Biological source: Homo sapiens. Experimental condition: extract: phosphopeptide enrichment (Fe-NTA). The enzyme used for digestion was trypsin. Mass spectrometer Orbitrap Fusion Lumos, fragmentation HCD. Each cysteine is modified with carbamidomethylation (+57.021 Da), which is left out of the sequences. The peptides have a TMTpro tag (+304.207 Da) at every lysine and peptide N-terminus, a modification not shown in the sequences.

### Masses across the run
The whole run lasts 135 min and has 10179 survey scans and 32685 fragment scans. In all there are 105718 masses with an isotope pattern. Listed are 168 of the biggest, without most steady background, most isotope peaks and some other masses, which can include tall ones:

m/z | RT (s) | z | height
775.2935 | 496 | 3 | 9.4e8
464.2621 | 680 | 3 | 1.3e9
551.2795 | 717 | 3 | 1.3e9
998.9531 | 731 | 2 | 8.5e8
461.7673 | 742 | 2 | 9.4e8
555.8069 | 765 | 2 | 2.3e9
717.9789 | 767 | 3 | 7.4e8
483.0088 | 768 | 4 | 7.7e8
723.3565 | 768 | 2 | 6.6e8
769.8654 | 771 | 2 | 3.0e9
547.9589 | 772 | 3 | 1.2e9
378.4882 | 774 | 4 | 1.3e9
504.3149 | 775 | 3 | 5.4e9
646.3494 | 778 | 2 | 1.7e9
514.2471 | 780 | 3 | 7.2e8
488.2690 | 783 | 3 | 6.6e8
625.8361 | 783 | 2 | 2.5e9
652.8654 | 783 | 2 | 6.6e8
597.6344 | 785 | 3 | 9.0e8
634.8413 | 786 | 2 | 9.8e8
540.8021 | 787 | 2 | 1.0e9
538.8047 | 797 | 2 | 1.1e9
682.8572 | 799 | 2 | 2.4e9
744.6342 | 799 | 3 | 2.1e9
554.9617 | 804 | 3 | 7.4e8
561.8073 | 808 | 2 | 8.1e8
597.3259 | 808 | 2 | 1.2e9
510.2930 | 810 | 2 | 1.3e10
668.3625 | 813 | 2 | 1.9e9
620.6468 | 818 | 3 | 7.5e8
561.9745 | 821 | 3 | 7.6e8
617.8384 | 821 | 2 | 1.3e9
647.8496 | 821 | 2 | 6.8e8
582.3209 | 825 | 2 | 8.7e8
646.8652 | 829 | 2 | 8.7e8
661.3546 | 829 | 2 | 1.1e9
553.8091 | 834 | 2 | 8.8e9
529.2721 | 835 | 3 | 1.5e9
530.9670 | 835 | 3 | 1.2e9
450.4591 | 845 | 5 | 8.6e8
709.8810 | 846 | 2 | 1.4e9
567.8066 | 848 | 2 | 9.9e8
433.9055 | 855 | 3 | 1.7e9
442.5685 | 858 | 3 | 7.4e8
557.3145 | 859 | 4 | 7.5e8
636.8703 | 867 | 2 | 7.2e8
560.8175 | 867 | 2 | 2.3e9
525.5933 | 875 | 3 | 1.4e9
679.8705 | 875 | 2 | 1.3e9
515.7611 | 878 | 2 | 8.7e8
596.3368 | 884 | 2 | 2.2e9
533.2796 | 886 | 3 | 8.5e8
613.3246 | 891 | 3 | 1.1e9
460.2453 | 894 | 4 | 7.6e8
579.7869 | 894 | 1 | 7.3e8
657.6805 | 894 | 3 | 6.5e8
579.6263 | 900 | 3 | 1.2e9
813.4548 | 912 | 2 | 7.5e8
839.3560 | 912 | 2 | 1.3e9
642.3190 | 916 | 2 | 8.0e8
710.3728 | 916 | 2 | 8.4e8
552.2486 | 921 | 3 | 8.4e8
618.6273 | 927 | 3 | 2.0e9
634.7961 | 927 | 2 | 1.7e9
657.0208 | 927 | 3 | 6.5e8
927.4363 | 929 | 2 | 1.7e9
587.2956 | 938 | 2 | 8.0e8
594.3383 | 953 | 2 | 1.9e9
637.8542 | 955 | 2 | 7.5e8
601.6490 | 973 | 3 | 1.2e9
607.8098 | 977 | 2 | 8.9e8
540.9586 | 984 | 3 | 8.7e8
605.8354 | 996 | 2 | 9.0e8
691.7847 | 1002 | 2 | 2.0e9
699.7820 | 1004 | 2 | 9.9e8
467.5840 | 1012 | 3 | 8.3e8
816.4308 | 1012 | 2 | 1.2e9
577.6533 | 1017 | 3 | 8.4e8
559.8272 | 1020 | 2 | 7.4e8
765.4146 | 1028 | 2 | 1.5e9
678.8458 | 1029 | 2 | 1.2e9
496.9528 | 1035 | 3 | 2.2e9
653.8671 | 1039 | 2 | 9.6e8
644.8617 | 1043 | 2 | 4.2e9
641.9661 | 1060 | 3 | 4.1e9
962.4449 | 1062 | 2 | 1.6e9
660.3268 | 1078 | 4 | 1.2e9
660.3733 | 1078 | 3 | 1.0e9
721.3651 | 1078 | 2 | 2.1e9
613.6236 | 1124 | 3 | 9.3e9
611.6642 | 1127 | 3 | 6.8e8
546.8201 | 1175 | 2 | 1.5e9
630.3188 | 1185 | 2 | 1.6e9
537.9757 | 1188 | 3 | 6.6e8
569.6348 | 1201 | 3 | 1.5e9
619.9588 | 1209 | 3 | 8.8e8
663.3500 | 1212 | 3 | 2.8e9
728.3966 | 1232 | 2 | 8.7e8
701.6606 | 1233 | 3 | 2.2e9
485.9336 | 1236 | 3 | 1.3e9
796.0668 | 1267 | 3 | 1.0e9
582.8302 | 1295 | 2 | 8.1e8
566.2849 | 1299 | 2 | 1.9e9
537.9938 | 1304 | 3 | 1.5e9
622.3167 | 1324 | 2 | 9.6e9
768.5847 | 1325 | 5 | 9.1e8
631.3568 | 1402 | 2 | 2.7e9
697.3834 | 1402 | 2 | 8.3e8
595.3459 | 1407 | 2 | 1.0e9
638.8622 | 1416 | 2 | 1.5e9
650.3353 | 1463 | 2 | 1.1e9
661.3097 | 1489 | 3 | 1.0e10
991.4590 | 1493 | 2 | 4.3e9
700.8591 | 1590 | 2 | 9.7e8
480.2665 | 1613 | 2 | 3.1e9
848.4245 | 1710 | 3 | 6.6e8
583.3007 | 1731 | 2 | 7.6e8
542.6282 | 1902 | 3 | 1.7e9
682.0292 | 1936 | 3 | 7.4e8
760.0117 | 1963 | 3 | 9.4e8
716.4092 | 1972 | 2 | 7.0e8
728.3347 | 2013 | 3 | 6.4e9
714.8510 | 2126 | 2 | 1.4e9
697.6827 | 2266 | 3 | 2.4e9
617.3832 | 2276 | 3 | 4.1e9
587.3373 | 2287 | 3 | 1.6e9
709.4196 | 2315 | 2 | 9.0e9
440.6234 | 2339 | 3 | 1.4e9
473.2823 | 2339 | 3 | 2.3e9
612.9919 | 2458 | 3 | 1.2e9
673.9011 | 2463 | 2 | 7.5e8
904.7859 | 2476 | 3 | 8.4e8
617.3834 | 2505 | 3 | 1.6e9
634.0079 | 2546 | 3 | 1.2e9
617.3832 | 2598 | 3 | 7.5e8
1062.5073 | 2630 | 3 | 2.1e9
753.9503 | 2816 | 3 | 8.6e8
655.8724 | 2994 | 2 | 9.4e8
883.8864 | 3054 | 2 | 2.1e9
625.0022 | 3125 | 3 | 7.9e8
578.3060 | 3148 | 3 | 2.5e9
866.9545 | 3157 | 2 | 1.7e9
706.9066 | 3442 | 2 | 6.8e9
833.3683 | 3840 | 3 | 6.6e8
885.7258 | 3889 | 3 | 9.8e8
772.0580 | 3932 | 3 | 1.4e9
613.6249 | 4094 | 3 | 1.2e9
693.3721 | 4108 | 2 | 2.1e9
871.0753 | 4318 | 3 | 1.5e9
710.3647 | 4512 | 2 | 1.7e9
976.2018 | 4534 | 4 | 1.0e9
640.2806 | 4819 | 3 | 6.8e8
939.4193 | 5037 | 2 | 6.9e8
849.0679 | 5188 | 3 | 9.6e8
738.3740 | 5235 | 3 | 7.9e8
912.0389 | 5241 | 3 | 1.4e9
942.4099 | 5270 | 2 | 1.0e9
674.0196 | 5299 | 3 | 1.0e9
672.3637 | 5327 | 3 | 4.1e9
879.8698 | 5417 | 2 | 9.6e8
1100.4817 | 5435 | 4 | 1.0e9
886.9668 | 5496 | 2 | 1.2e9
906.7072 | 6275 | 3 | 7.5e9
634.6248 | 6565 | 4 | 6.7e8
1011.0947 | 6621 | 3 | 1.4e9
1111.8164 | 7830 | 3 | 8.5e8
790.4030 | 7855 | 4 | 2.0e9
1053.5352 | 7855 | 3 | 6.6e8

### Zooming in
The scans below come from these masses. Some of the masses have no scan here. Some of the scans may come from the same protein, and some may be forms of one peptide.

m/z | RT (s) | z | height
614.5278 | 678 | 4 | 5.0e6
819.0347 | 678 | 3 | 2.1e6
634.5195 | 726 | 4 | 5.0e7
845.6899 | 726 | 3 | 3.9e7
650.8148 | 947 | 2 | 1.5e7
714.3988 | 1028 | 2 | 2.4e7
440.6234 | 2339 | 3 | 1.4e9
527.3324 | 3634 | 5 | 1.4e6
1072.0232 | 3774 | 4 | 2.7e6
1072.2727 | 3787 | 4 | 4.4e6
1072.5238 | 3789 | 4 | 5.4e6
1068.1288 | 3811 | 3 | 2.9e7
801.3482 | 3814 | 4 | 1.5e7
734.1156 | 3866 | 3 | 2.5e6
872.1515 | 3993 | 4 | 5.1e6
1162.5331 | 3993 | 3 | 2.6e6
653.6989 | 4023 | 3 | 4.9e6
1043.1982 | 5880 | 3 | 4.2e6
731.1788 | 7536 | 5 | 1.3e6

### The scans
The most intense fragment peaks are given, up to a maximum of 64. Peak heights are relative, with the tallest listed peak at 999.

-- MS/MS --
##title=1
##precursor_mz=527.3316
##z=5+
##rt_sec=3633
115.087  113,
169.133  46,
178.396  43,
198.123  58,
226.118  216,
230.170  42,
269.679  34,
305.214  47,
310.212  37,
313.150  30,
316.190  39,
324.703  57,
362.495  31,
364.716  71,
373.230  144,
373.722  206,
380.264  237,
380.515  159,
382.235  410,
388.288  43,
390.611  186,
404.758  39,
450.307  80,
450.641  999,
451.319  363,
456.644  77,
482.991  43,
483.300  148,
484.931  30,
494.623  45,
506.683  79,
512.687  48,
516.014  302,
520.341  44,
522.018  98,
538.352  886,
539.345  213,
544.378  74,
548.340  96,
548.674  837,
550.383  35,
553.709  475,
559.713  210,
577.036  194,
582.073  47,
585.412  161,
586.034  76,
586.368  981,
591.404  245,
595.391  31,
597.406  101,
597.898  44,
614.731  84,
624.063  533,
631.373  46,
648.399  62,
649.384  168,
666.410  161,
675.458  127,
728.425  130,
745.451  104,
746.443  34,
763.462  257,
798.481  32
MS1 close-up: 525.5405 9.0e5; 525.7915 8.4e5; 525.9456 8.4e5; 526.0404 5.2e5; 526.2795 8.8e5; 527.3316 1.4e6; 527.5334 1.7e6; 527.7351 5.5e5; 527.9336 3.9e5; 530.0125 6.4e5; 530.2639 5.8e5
Matches: {"KKPT[+79.9663]PVLLPQSK": "99%"}
Source protein: Translocation protein SEC63 homolog (SEC63, Q9UGP8)
Assignments:
586.368 → b7^3
538.352 → y2
548.674 → b6^3
624.063 → b8^3
382.235 → y4^2
451.319 → y1
763.462 → y4
226.118 → int(PQ)
373.722 → y4-NH3^2
390.611 → b2^3
649.384 → y3-NH3
666.410 → y3
585.412 → b2^2
483.300 → b4^3
373.230 → y4-H2O^2
675.458 → b4-H3PO4^2
745.451 → y4-H2O
648.399 → y3-H2O
198.123 → int(PQ-CO)
324.703 → y3-H2O^2
305.214 → intact tag
520.341 → y2-H2O
310.212 → int(PVL)
746.443 → y4-NH3
269.679 → y2^2
313.150 → int(PQS)

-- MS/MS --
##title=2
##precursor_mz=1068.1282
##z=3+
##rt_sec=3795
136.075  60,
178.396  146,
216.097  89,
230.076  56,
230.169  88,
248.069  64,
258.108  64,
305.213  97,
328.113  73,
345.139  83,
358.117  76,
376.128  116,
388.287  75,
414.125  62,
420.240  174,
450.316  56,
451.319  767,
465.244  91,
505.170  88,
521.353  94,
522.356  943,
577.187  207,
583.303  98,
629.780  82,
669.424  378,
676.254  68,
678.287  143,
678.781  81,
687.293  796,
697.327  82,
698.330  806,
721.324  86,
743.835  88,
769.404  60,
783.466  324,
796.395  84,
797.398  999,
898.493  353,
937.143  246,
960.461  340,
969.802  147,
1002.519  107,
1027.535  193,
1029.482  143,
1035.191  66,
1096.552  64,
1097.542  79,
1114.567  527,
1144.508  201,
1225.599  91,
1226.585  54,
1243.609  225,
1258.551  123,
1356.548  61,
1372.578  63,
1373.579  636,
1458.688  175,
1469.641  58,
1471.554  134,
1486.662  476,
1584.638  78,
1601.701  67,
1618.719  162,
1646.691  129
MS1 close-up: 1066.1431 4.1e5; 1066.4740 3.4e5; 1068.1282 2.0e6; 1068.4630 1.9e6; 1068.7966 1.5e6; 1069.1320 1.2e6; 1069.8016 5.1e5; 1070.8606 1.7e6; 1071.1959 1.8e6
Matches: {"DYDVYS[+79.9663]DNDICSQESEDNFAK": "99%"}
Source protein: Zinc finger CCCH domain-containing protein 8 (ZC3H8, Q8N5P1)
Assignments:
797.398 → b4
522.356 → y2
698.330 → b3
451.319 → y1
1373.579 → b9-H3PO4
1114.567 → y7
1486.662 → b10-H3PO4
669.424 → y3
898.493 → y5
960.461 → b5
783.466 → y4
1243.609 → y8
1144.508 → b7-H3PO4
1027.535 → y6
1458.688 → y10
420.240 → b1
1618.719 → y11
1029.482 → b6-H3PO4
1471.554 → b9
1646.691 → b11-H3PO4
1258.551 → b8-H3PO4
376.128 → int(CSQ)
583.303 → b2
305.213 → intact tag
1225.599 → y8-H2O
216.097 → int(SQ)
505.170 → int(CSQE)
345.139 → int(SQE)
1097.542 → y7-NH3
1584.638 → b10
358.117 → int(CSQ-H2O)
1601.701 → y11-NH3
258.108 → int(QE)
248.069 → int(CS)
1096.552 → y7-H2O
136.075 → immonium Y
769.404 → a4
230.076 → int(DN)
1226.585 → y8-NH3

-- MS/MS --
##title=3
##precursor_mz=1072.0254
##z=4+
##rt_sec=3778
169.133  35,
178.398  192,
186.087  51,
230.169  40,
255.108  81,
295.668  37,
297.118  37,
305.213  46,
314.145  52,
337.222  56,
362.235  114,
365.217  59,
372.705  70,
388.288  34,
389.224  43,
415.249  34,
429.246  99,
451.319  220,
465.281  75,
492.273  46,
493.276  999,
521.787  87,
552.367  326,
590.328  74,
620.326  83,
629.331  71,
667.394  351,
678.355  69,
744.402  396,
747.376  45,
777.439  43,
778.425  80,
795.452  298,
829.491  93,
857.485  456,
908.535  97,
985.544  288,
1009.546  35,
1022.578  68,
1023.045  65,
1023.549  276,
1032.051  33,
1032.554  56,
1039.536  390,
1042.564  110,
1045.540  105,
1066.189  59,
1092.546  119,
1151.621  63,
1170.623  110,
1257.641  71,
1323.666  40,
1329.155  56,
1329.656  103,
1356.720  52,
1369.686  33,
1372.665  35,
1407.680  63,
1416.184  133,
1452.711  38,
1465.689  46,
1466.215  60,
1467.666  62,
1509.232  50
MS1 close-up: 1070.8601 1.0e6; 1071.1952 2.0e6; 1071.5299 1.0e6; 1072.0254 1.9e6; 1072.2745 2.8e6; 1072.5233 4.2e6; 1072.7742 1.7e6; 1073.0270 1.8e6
Matches: {"GMPPGLQGQSVSSGSSEIKS[+79.9663]DDEGDENLQDTK": "60%", "GMPPGLQGQSVSSGS[+79.9663]SEIKSDDEGDENLQDTK": "15%", "GMPPGLQGQSVSSGSS[+79.9663]EIKSDDEGDENLQDTK": "15%", "GMPPGLQGQSVSS[+79.9663]GSSEIKSDDEGDENLQDTK": "5%"}
Source protein: Transcription factor 4 (TCF4, P15884)
Assignments, taking the likeliest candidate:
493.276 → b2
857.485 → b6
744.402 → b5
667.394 → y3
552.367 → y2
795.452 → y4
985.544 → b7
451.319 → y1
1416.184 → y21-H3PO4^2
1092.546 → y14-H3PO4^2
362.235 → b1
1042.564 → b8
1170.623 → b9
1329.656 → y19-H3PO4^2 iso1
908.535 → y5
829.491 → a6
778.425 → y4-NH3
465.281 → a2
590.328 → b3
1022.578 → y6
1151.621 → y7
365.217 → int(PPGL)
1329.155 → y19-H3PO4^2
1356.720 → b11
314.145 → int(QGQ)
186.087 → int(QG)
1509.232 → y23-H3PO4^2
305.213 → intact tag
777.439 → y4-H2O
389.224 → y4-H2O^2
1323.666 → y9
1452.711 → y10
1372.665 → y20-H3PO4^2

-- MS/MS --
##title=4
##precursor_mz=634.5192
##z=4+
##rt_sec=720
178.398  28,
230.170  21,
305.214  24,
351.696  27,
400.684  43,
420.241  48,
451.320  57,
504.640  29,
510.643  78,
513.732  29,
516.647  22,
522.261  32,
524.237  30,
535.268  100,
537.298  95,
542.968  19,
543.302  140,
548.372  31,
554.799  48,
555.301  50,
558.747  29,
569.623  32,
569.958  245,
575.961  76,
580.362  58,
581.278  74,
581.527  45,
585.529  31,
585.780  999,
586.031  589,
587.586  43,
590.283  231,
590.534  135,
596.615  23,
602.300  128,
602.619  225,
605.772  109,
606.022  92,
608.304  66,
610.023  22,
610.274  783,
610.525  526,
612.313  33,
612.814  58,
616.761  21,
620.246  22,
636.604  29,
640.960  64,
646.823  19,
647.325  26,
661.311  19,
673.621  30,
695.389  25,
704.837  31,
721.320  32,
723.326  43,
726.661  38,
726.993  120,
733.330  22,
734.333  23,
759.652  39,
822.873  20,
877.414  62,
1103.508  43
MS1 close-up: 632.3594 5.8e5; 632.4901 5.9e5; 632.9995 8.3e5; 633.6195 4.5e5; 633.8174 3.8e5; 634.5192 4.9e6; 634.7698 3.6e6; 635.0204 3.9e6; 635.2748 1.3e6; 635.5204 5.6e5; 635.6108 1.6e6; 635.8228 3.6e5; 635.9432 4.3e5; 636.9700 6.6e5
Matches: {"DDGS[+79.9663]DRDS[+79.9663]DREQDEK": "90%"}
Source protein: Translocation protein SEC63 homolog (SEC63, Q9UGP8)
Assignments:
535.268 → b2
580.362 → y2
451.320 → y1
555.301 → y6^2 iso1
554.799 → y6^2
420.241 → b1
612.313 → y7^2
524.237 → b7-H3PO4^2
647.325 → y8-H3PO4^2 iso1
695.389 → y3
305.214 → intact tag
610.023 → parent-H3PO4^4
646.823 → y8-H3PO4^2
661.311 → b4-H3PO4

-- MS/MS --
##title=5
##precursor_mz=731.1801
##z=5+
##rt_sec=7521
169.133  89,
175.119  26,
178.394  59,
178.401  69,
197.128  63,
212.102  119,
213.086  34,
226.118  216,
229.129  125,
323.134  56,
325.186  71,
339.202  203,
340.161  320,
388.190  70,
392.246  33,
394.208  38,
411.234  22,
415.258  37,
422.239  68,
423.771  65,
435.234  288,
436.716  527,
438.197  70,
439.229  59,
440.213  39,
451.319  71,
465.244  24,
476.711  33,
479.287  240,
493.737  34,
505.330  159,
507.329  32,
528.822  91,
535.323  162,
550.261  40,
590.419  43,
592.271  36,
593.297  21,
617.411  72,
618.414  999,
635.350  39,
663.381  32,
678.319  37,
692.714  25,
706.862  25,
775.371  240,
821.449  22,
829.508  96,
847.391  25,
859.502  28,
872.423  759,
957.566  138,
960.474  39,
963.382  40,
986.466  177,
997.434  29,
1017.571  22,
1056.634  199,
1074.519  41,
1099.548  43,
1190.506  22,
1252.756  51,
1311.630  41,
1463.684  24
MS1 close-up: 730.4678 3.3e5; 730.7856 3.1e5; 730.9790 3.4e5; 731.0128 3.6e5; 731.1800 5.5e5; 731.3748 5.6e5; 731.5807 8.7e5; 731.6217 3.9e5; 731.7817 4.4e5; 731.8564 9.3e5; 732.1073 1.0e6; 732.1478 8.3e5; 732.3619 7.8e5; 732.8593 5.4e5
Matches: {"SLLPNQVPVPQLPVQSATS[+79.9663]PDLNPPQDPYR": "70%", "SLLPNQVPVPQLPVQS[+79.9663]ATSPDLNPPQDPYR": "15%", "SLLPNQVPVPQLPVQSAT[+79.9663]SPDLNPPQDPYR": "10%"}
Source protein: Transcription factor 4 (TCF4, P15884)
Assignments, taking the likeliest candidate:
618.414 → b3
872.423 → y7
436.716 → y7^2
340.161 → int(PNQ)
435.234 → y3
775.371 → y6
226.118 → int(PQ)
339.202 → int(PQL)
1056.634 → b7
986.466 → y8
535.323 → int(PVPQL)
505.330 → b2
957.566 → b6
212.102 → int(PN)
829.508 → b5
169.133 → int(VP-CO)
325.186 → int(LPN)
388.190 → y6^2
438.197 → int(PPQD)
422.239 → int(PVPQ)
197.128 → int(VP)
439.229 → int(PNQV)
1252.756 → b9
590.419 → a3
1099.548 → y9
1311.630 → y11
550.261 → y4
440.213 → int(PDLN)
635.350 → int(PNQVPV)
678.319 → y5
213.086 → int(PD)
493.737 → y8^2
392.246 → b1
663.381 → int(PQLPVQ)
175.119 → y1

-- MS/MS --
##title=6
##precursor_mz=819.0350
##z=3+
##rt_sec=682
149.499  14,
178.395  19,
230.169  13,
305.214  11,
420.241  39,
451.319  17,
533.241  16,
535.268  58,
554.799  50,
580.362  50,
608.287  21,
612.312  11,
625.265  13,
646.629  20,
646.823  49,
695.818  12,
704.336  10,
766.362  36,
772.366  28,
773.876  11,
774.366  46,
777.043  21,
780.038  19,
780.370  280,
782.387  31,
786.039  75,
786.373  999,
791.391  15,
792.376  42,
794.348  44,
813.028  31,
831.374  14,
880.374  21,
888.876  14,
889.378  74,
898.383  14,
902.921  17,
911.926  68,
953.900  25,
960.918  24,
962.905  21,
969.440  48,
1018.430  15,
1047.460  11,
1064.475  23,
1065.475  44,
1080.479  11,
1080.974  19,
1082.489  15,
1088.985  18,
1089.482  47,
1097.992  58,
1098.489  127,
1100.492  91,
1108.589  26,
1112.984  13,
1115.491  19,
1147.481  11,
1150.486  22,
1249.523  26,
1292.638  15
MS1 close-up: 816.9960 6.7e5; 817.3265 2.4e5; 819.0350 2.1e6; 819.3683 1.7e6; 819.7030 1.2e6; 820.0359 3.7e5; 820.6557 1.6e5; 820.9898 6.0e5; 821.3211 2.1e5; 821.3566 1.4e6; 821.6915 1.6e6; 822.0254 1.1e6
Relative to scan 4, this peptide measures about 79.96 Da lighter. Shared peaks include scan 4's b1, b2, y1, y2, y6^2 and y7^2.
Matches: {"DDGSDRDS[+79.9663]DREQDEK": "99%"}
Source protein: Translocation protein SEC63 homolog (SEC63, Q9UGP8)
Assignments:
786.373 → parent-H3PO4^3
889.378 → b13-H3PO4^2
911.926 → y13-H3PO4^2
535.268 → b2
554.799 → y6^2
580.362 → y2
646.823 → y8-H3PO4^2
969.440 → y14-H3PO4^2
1065.475 → b7
794.348 → b5
420.241 → b1
813.028 → parent-H2O^3
782.387 → y10-H3PO4^2
1249.523 → b9-H3PO4
1108.589 → y6
953.900 → b14-H3PO4^2
960.918 → y13^2
880.374 → y11-NH3^2
451.319 → y1
533.241 → b7^2
1018.430 → y14^2
1292.638 → y8-H3PO4
831.374 → y10^2
625.265 → b9-H3PO4^2
695.818 → y8^2
612.312 → y7^2
1047.460 → b7-H2O
305.214 → intact tag
704.336 → y9-H3PO4^2

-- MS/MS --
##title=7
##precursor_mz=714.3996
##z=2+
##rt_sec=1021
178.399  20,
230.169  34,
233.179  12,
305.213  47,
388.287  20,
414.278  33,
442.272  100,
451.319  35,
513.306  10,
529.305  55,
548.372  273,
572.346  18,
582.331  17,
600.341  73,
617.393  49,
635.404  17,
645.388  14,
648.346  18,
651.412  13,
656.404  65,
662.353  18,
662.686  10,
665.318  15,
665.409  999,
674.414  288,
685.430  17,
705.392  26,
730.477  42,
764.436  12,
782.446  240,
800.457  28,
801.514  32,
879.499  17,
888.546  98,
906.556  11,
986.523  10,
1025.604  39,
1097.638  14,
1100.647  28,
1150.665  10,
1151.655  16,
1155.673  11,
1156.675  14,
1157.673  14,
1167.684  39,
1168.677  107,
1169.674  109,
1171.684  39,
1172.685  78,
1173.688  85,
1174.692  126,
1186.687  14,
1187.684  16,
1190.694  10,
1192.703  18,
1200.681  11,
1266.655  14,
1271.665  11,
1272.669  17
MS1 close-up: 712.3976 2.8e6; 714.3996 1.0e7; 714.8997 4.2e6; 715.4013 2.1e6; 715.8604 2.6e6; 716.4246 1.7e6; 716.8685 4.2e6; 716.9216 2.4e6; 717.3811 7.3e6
Matches: {"HSAIS[+79.9663]PK": "99%"}
Source protein: Zinc finger CCCH domain-containing protein 8 (ZC3H8, Q8N5P1)
Assignments:
665.409 → parent-H3PO4^2
548.372 → y2
782.446 → b5-H3PO4
442.272 → b1
888.546 → y6-H3PO4
600.341 → b3
529.305 → b2
617.393 → y3-H3PO4
305.213 → intact tag
730.477 → y4-H3PO4
451.319 → y1
414.278 → a1
801.514 → y5-H3PO4
705.392 → parent-H2O^2
572.346 → a3
879.499 → b6-H3PO4
582.331 → b3-H2O
986.523 → y6

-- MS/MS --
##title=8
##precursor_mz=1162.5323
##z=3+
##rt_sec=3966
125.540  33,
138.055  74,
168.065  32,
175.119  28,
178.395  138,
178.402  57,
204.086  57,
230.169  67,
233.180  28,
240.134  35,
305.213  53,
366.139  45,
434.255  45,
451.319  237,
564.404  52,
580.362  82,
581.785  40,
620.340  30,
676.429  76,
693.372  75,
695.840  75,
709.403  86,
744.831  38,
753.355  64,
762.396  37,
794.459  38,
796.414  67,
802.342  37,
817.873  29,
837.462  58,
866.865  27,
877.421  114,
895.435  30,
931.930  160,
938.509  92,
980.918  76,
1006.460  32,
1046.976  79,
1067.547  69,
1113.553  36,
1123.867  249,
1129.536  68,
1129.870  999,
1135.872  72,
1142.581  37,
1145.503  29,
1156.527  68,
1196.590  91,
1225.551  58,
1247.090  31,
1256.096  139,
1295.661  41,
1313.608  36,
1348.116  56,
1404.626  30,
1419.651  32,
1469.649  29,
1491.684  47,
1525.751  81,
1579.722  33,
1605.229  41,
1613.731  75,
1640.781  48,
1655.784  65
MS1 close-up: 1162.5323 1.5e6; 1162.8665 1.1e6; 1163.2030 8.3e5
Matches: {"TATDS[+79.9663]DERIDDEIDTEVEETQEEK": "98%"}
Source protein: Zinc finger CCCH domain-containing protein 8 (ZC3H8, Q8N5P1)
Assignments:
1129.870 → parent-H3PO4^3
451.319 → y1
931.930 → b14-H3PO4^2
1256.096 → y18^2
938.509 → y5
1196.590 → y7
709.403 → y3
580.362 → y2
1525.751 → y10
1046.976 → b16-H3PO4^2
980.918 → b14^2
695.840 → b10-H3PO4^2
693.372 → b4
1067.547 → y6
1156.527 → parent-H2O^3
753.355 → b11-H3PO4^2
837.462 → y4
1225.551 → b19-H3PO4^2
1348.116 → y20-H3PO4^2
305.213 → intact tag
1640.781 → y11
1491.684 → y23-H3PO4^2
1295.661 → y8
581.785 → b8-H3PO4^2
744.831 → b10^2
762.396 → b5-H3PO4
802.342 → b11^2
1313.608 → y19^2
1006.460 → b7-H3PO4
1247.090 → y18-H2O^2
1404.626 → b22-H3PO4^2
817.873 → b12-H3PO4^2
1145.503 → b17^2
866.865 → b12^2

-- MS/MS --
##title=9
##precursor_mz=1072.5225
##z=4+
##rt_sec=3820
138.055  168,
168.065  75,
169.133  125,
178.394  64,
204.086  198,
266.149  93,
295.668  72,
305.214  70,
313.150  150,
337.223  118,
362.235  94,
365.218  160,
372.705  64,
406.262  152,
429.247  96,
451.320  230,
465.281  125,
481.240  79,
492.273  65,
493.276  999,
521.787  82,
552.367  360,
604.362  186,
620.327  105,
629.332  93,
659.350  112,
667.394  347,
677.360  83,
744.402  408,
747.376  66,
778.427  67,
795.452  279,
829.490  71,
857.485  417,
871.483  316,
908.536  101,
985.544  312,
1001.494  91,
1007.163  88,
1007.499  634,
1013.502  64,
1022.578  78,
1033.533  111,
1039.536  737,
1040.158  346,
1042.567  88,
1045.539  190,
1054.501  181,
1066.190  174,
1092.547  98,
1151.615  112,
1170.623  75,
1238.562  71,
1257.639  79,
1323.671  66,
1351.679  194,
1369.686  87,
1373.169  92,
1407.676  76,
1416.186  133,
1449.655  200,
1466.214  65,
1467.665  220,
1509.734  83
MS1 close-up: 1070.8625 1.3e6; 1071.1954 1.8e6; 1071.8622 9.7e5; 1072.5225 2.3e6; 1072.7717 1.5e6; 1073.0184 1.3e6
Matches: {"GMPPGLQGQSVSSGSSEIKS[+79.9663]DDEGDENLQDTK at M+2": "55%", "GMPPGLQGQSVSS[+79.9663]GSSEIKSDDEGDENLQDTK at M+2": "10%", "GMPPGLQGQSVSSGS[+79.9663]SEIKSDDEGDENLQDTK at M+2": "10%", "GMPPGLQGQSVSSGSS[+79.9663]EIKSDDEGDENLQDTK at M+2": "10%", "another sequence or form": "15%"}
Source protein: Transcription factor 4 (TCF4, P15884)
Assignments, taking the likeliest candidate:
493.276 → b2
857.485 → b6
744.402 → b5
552.367 → y2
667.394 → y3
985.544 → b7
795.452 → y4
451.320 → y1
365.218 → int(PPGL)
1416.186 → y21-H3PO4^2
465.281 → a2
1151.615 → y7
908.536 → y5
1092.547 → y14-H3PO4^2
362.235 → b1
1042.567 → b8
1022.578 → y6
1170.623 → b9
829.490 → a6
305.214 → intact tag
778.427 → y4-NH3
1323.671 → y9

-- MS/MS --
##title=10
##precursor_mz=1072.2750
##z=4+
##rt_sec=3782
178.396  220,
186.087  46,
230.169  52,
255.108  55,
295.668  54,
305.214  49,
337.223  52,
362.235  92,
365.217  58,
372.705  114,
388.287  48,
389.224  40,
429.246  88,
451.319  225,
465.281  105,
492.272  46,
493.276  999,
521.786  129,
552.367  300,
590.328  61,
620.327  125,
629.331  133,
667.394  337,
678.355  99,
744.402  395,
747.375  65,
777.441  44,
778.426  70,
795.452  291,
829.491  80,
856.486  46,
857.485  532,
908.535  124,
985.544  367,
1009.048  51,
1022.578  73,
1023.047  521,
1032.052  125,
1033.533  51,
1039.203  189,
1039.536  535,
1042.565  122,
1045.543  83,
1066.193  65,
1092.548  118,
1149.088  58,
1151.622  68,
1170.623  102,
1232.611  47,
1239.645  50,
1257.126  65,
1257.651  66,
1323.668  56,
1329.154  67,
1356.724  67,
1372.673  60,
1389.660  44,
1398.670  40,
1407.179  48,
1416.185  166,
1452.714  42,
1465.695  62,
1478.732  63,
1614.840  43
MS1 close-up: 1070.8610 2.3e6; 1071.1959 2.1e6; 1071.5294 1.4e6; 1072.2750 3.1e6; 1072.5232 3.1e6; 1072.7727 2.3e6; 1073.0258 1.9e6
Matches: {"GMPPGLQGQSVSSGSSEIKS[+79.9663]DDEGDENLQDTK at M+1": "90%", "GMPPGLQGQSVSSGSS[+79.9663]EIKSDDEGDENLQDTK at M+1": "5%"}
Source protein: Transcription factor 4 (TCF4, P15884)
Assignments, taking the likeliest candidate:
493.276 → b2
857.485 → b6
744.402 → b5
985.544 → b7
667.394 → y3
552.367 → y2
795.452 → y4
451.319 → y1
1416.185 → y21-H3PO4^2
908.535 → y5
1042.565 → b8
1092.548 → y14-H3PO4^2
465.281 → a2
1170.623 → b9
362.235 → b1
829.491 → a6
1022.578 → y6
778.426 → y4-NH3
1151.622 → y7
1356.724 → b11
1329.154 → y19-H3PO4^2
1257.651 → b10
1257.126 → y17-H3PO4^2
590.328 → b3
1372.673 → y20-H3PO4^2
365.217 → int(PPGL)
1149.088 → y15-H3PO4^2
1323.668 → y9
1239.645 → b10-H2O
305.214 → intact tag
186.087 → int(QG)
777.441 → y4-H2O
1452.714 → y10
389.224 → y4-H2O^2

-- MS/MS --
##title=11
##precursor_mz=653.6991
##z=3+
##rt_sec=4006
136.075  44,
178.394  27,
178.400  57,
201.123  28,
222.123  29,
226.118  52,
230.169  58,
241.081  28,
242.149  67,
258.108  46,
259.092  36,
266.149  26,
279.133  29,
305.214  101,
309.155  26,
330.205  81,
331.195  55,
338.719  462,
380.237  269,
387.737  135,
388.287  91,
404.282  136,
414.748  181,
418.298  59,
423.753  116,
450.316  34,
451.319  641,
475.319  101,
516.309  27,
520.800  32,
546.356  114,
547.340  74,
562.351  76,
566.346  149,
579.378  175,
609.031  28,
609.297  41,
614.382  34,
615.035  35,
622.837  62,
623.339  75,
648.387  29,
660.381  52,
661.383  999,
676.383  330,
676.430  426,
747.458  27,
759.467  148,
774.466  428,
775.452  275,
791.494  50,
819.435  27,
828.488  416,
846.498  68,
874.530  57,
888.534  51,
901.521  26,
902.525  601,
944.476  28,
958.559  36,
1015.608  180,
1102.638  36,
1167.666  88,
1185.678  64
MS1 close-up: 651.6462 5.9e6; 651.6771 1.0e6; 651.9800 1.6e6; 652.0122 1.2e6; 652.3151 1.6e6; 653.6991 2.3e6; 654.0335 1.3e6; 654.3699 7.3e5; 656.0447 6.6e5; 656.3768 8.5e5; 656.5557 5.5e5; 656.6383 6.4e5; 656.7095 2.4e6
Matches: {"VAADLQLST[+79.9663]PQK": "99%"}
Source protein: Zinc finger protein 644 (ZNF644, Q9H582)
Assignments:
661.383 → b4
451.319 → y1
902.525 → b6
338.719 → y3^2
774.466 → b5
676.430 → y3
380.237 → y4-H3PO4^2
1015.608 → b7
579.378 → y2
759.467 → y4-H3PO4
404.282 → b1
423.753 → y5-H3PO4^2
546.356 → b3
475.319 → b2
305.214 → intact tag
330.205 → y3-NH3^2
562.351 → y2-NH3
846.498 → y5-H3PO4
242.149 → int(LQ)
1185.678 → b9-H3PO4
874.530 → a6
226.118 → int(PQ)
258.108 → int(AAD)
1102.638 → b8
201.123 → int(LS)
944.476 → y5

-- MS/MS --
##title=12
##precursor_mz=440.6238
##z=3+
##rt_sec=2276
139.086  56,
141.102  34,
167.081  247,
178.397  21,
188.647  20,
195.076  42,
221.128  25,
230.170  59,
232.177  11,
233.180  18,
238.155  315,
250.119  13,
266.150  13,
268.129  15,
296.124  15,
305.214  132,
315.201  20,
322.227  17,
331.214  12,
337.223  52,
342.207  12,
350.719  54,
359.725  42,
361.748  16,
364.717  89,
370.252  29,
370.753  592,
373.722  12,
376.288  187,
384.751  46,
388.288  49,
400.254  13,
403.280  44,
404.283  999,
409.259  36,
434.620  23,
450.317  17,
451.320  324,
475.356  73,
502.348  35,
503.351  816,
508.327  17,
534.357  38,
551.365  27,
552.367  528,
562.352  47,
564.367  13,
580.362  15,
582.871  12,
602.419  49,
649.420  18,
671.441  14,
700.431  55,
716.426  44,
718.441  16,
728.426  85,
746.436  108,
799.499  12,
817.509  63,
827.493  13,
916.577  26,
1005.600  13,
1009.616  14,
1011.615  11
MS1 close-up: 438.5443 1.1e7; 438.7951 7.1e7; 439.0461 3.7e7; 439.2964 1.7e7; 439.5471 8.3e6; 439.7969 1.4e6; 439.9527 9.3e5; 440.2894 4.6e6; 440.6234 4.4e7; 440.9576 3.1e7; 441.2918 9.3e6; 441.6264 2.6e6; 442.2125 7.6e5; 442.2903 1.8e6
Matches: unassigned

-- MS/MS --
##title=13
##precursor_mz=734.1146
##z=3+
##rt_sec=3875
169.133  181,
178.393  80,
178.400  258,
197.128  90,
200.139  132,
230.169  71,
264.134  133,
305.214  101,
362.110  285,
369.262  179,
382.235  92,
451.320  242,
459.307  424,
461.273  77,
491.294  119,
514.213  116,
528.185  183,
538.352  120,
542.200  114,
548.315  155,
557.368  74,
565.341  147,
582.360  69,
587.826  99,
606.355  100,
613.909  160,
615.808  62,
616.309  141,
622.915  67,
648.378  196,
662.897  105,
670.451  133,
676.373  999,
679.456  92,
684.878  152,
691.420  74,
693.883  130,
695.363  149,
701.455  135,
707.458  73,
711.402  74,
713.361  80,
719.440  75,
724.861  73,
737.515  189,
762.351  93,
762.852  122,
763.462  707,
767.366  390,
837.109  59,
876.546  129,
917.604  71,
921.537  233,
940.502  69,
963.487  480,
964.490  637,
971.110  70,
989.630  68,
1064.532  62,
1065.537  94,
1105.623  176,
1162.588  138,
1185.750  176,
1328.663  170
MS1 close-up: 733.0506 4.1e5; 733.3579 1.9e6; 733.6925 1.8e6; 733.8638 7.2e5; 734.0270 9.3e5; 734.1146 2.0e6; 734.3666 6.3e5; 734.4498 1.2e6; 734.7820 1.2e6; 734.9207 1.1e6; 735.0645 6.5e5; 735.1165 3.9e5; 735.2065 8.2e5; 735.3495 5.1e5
Against scan 1, the neutral mass is about 432.30 Da lighter. The peaks in common include scan 1's y1, y2, y4 and y4^2. Moved by the same mass, divided by the ion's charge: scan 1's b2^2 to 369.262 (b1^2 here).
Matches: {"KPT[+79.9663]PVLLPQSK": "99%"}
Source protein: Translocation protein SEC63 homolog (SEC63, Q9UGP8)
Assignments:
763.462 → y4
459.307 → b3-H3PO4^2
451.320 → y1
737.515 → b1
369.262 → b1^2
1185.750 → y8
613.909 → b6-H3PO4^2
701.455 → parent-H3PO4^3
670.451 → b7-H3PO4^2
876.546 → y5
538.352 → y2
662.897 → b6^2
305.214 → intact tag
606.355 → b5^2
382.235 → y4^2
719.440 → b7^2
557.368 → b5-H3PO4^2
917.604 → b3-H3PO4
989.630 → y6

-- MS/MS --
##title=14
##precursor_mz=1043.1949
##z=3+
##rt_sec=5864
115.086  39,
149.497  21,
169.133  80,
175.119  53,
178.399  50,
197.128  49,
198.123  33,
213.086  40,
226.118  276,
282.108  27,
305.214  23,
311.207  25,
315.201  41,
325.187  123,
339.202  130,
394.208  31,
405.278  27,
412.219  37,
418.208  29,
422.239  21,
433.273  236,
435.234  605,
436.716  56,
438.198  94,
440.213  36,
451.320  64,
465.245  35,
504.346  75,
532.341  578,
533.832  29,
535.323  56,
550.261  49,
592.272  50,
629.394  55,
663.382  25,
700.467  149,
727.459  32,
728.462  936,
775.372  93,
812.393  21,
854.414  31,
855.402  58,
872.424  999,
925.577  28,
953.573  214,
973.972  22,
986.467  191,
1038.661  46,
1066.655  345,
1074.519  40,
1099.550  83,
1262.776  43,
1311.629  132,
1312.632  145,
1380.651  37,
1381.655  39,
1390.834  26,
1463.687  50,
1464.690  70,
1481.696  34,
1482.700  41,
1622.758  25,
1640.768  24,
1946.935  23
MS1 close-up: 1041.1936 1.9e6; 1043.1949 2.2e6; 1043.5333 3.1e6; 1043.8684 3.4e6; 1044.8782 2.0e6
Matches: {"QVPVPQLPVQSATS[+79.9663]PDLNPPQDPYR": "85%", "QVPVPQLPVQS[+79.9663]ATSPDLNPPQDPYR": "5%"}
Source protein: Transcription factor 4 (TCF4, P15884)
Assignments, taking the likeliest candidate:
872.424 → y7
728.462 → b4
435.234 → y3
532.341 → b2
1066.655 → b7
226.118 → int(PQ)
433.273 → b1
953.573 → b6
986.467 → y8
700.467 → a4
1312.632 → y11 iso1
1311.629 → y11
339.202 → int(PQL)
325.187 → int(VPQ)
438.198 → int(PPQD)
775.372 → y6
1099.550 → y9
169.133 → int(VP-CO)
504.346 → a2
855.402 → y7-NH3
535.323 → int(PVPQL)
436.716 → y7^2
629.394 → b3
175.119 → y1
197.128 → int(VP)
550.261 → y4
1038.661 → a7
1262.776 → b9
1482.700 → y13-H3PO4 iso1
213.086 → int(PD)
1381.655 → y12-H3PO4 iso1
412.219 → int(PVQS)
1380.651 → y12-H3PO4
440.213 → int(PDLN)
1481.696 → y13-H3PO4
198.123 → int(PQ-CO)
854.414 → y7-H2O
418.208 → y3-NH3
925.577 → a6
405.278 → a1
1390.834 → b10
663.382 → int(PQLPVQ)
305.214 → intact tag
422.239 → int(PVPQ)

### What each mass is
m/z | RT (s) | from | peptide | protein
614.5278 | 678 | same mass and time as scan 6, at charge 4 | DDGSDRDS[+79.9663]DREQDEK | SEC63
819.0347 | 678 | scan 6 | DDGSDRDS[+79.9663]DREQDEK | SEC63
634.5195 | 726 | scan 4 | DDGS[+79.9663]DRDS[+79.9663]DREQDEK | SEC63
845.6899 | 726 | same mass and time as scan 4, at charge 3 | DDGS[+79.9663]DRDS[+79.9663]DREQDEK | SEC63
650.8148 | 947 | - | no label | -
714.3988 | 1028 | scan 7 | HSAIS[+79.9663]PK | ZC3H8
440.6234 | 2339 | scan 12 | no label | -
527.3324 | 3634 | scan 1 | KKPT[+79.9663]PVLLPQSK | SEC63
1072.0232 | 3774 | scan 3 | GMPPGLQGQSVSSGSSEIKS[+79.9663]DDEGDENLQDTK (site uncertain) | TCF4
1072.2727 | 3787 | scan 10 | GMPPGLQGQSVSSGSSEIKS[+79.9663]DDEGDENLQDTK at M+1 (site uncertain) | TCF4
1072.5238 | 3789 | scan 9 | GMPPGLQGQSVSSGSSEIKS[+79.9663]DDEGDENLQDTK at M+2 (site uncertain) | TCF4
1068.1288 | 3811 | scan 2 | DYDVYS[+79.9663]DNDICSQESEDNFAK | ZC3H8
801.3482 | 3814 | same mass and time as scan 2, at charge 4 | DYDVYS[+79.9663]DNDICSQESEDNFAK | ZC3H8
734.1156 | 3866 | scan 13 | KPT[+79.9663]PVLLPQSK | SEC63
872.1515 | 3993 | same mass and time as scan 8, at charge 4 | TATDS[+79.9663]DERIDDEIDTEVEETQEEK | ZC3H8
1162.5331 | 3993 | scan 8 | TATDS[+79.9663]DERIDDEIDTEVEETQEEK | ZC3H8
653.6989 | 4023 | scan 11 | VAADLQLST[+79.9663]PQK | ZNF644
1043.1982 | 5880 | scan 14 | QVPVPQLPVQSATS[+79.9663]PDLNPPQDPYR (site uncertain) | TCF4
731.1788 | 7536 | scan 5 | SLLPNQVPVPQLPVQSATS[+79.9663]PDLNPPQDPYR (site uncertain) | TCF4

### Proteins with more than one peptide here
- Scans 1, 4, 6 and 13: 3 peptides of Translocation protein SEC63 homolog (SEC63, Q9UGP8). These scans cover residues 534-545 and 590-604 of its 760 residues.
- Scans 2, 7 and 8: 3 peptides of Zinc finger CCCH domain-containing protein 8 (ZC3H8, Q8N5P1). These scans cover residues 18-41, 55-61 and 72-92 of its 291 residues.
- Scans 3, 5, 9, 10 and 14: 3 peptides of Transcription factor 4 (TCF4, P15884). These scans cover residues 466-527 of its 667 residues.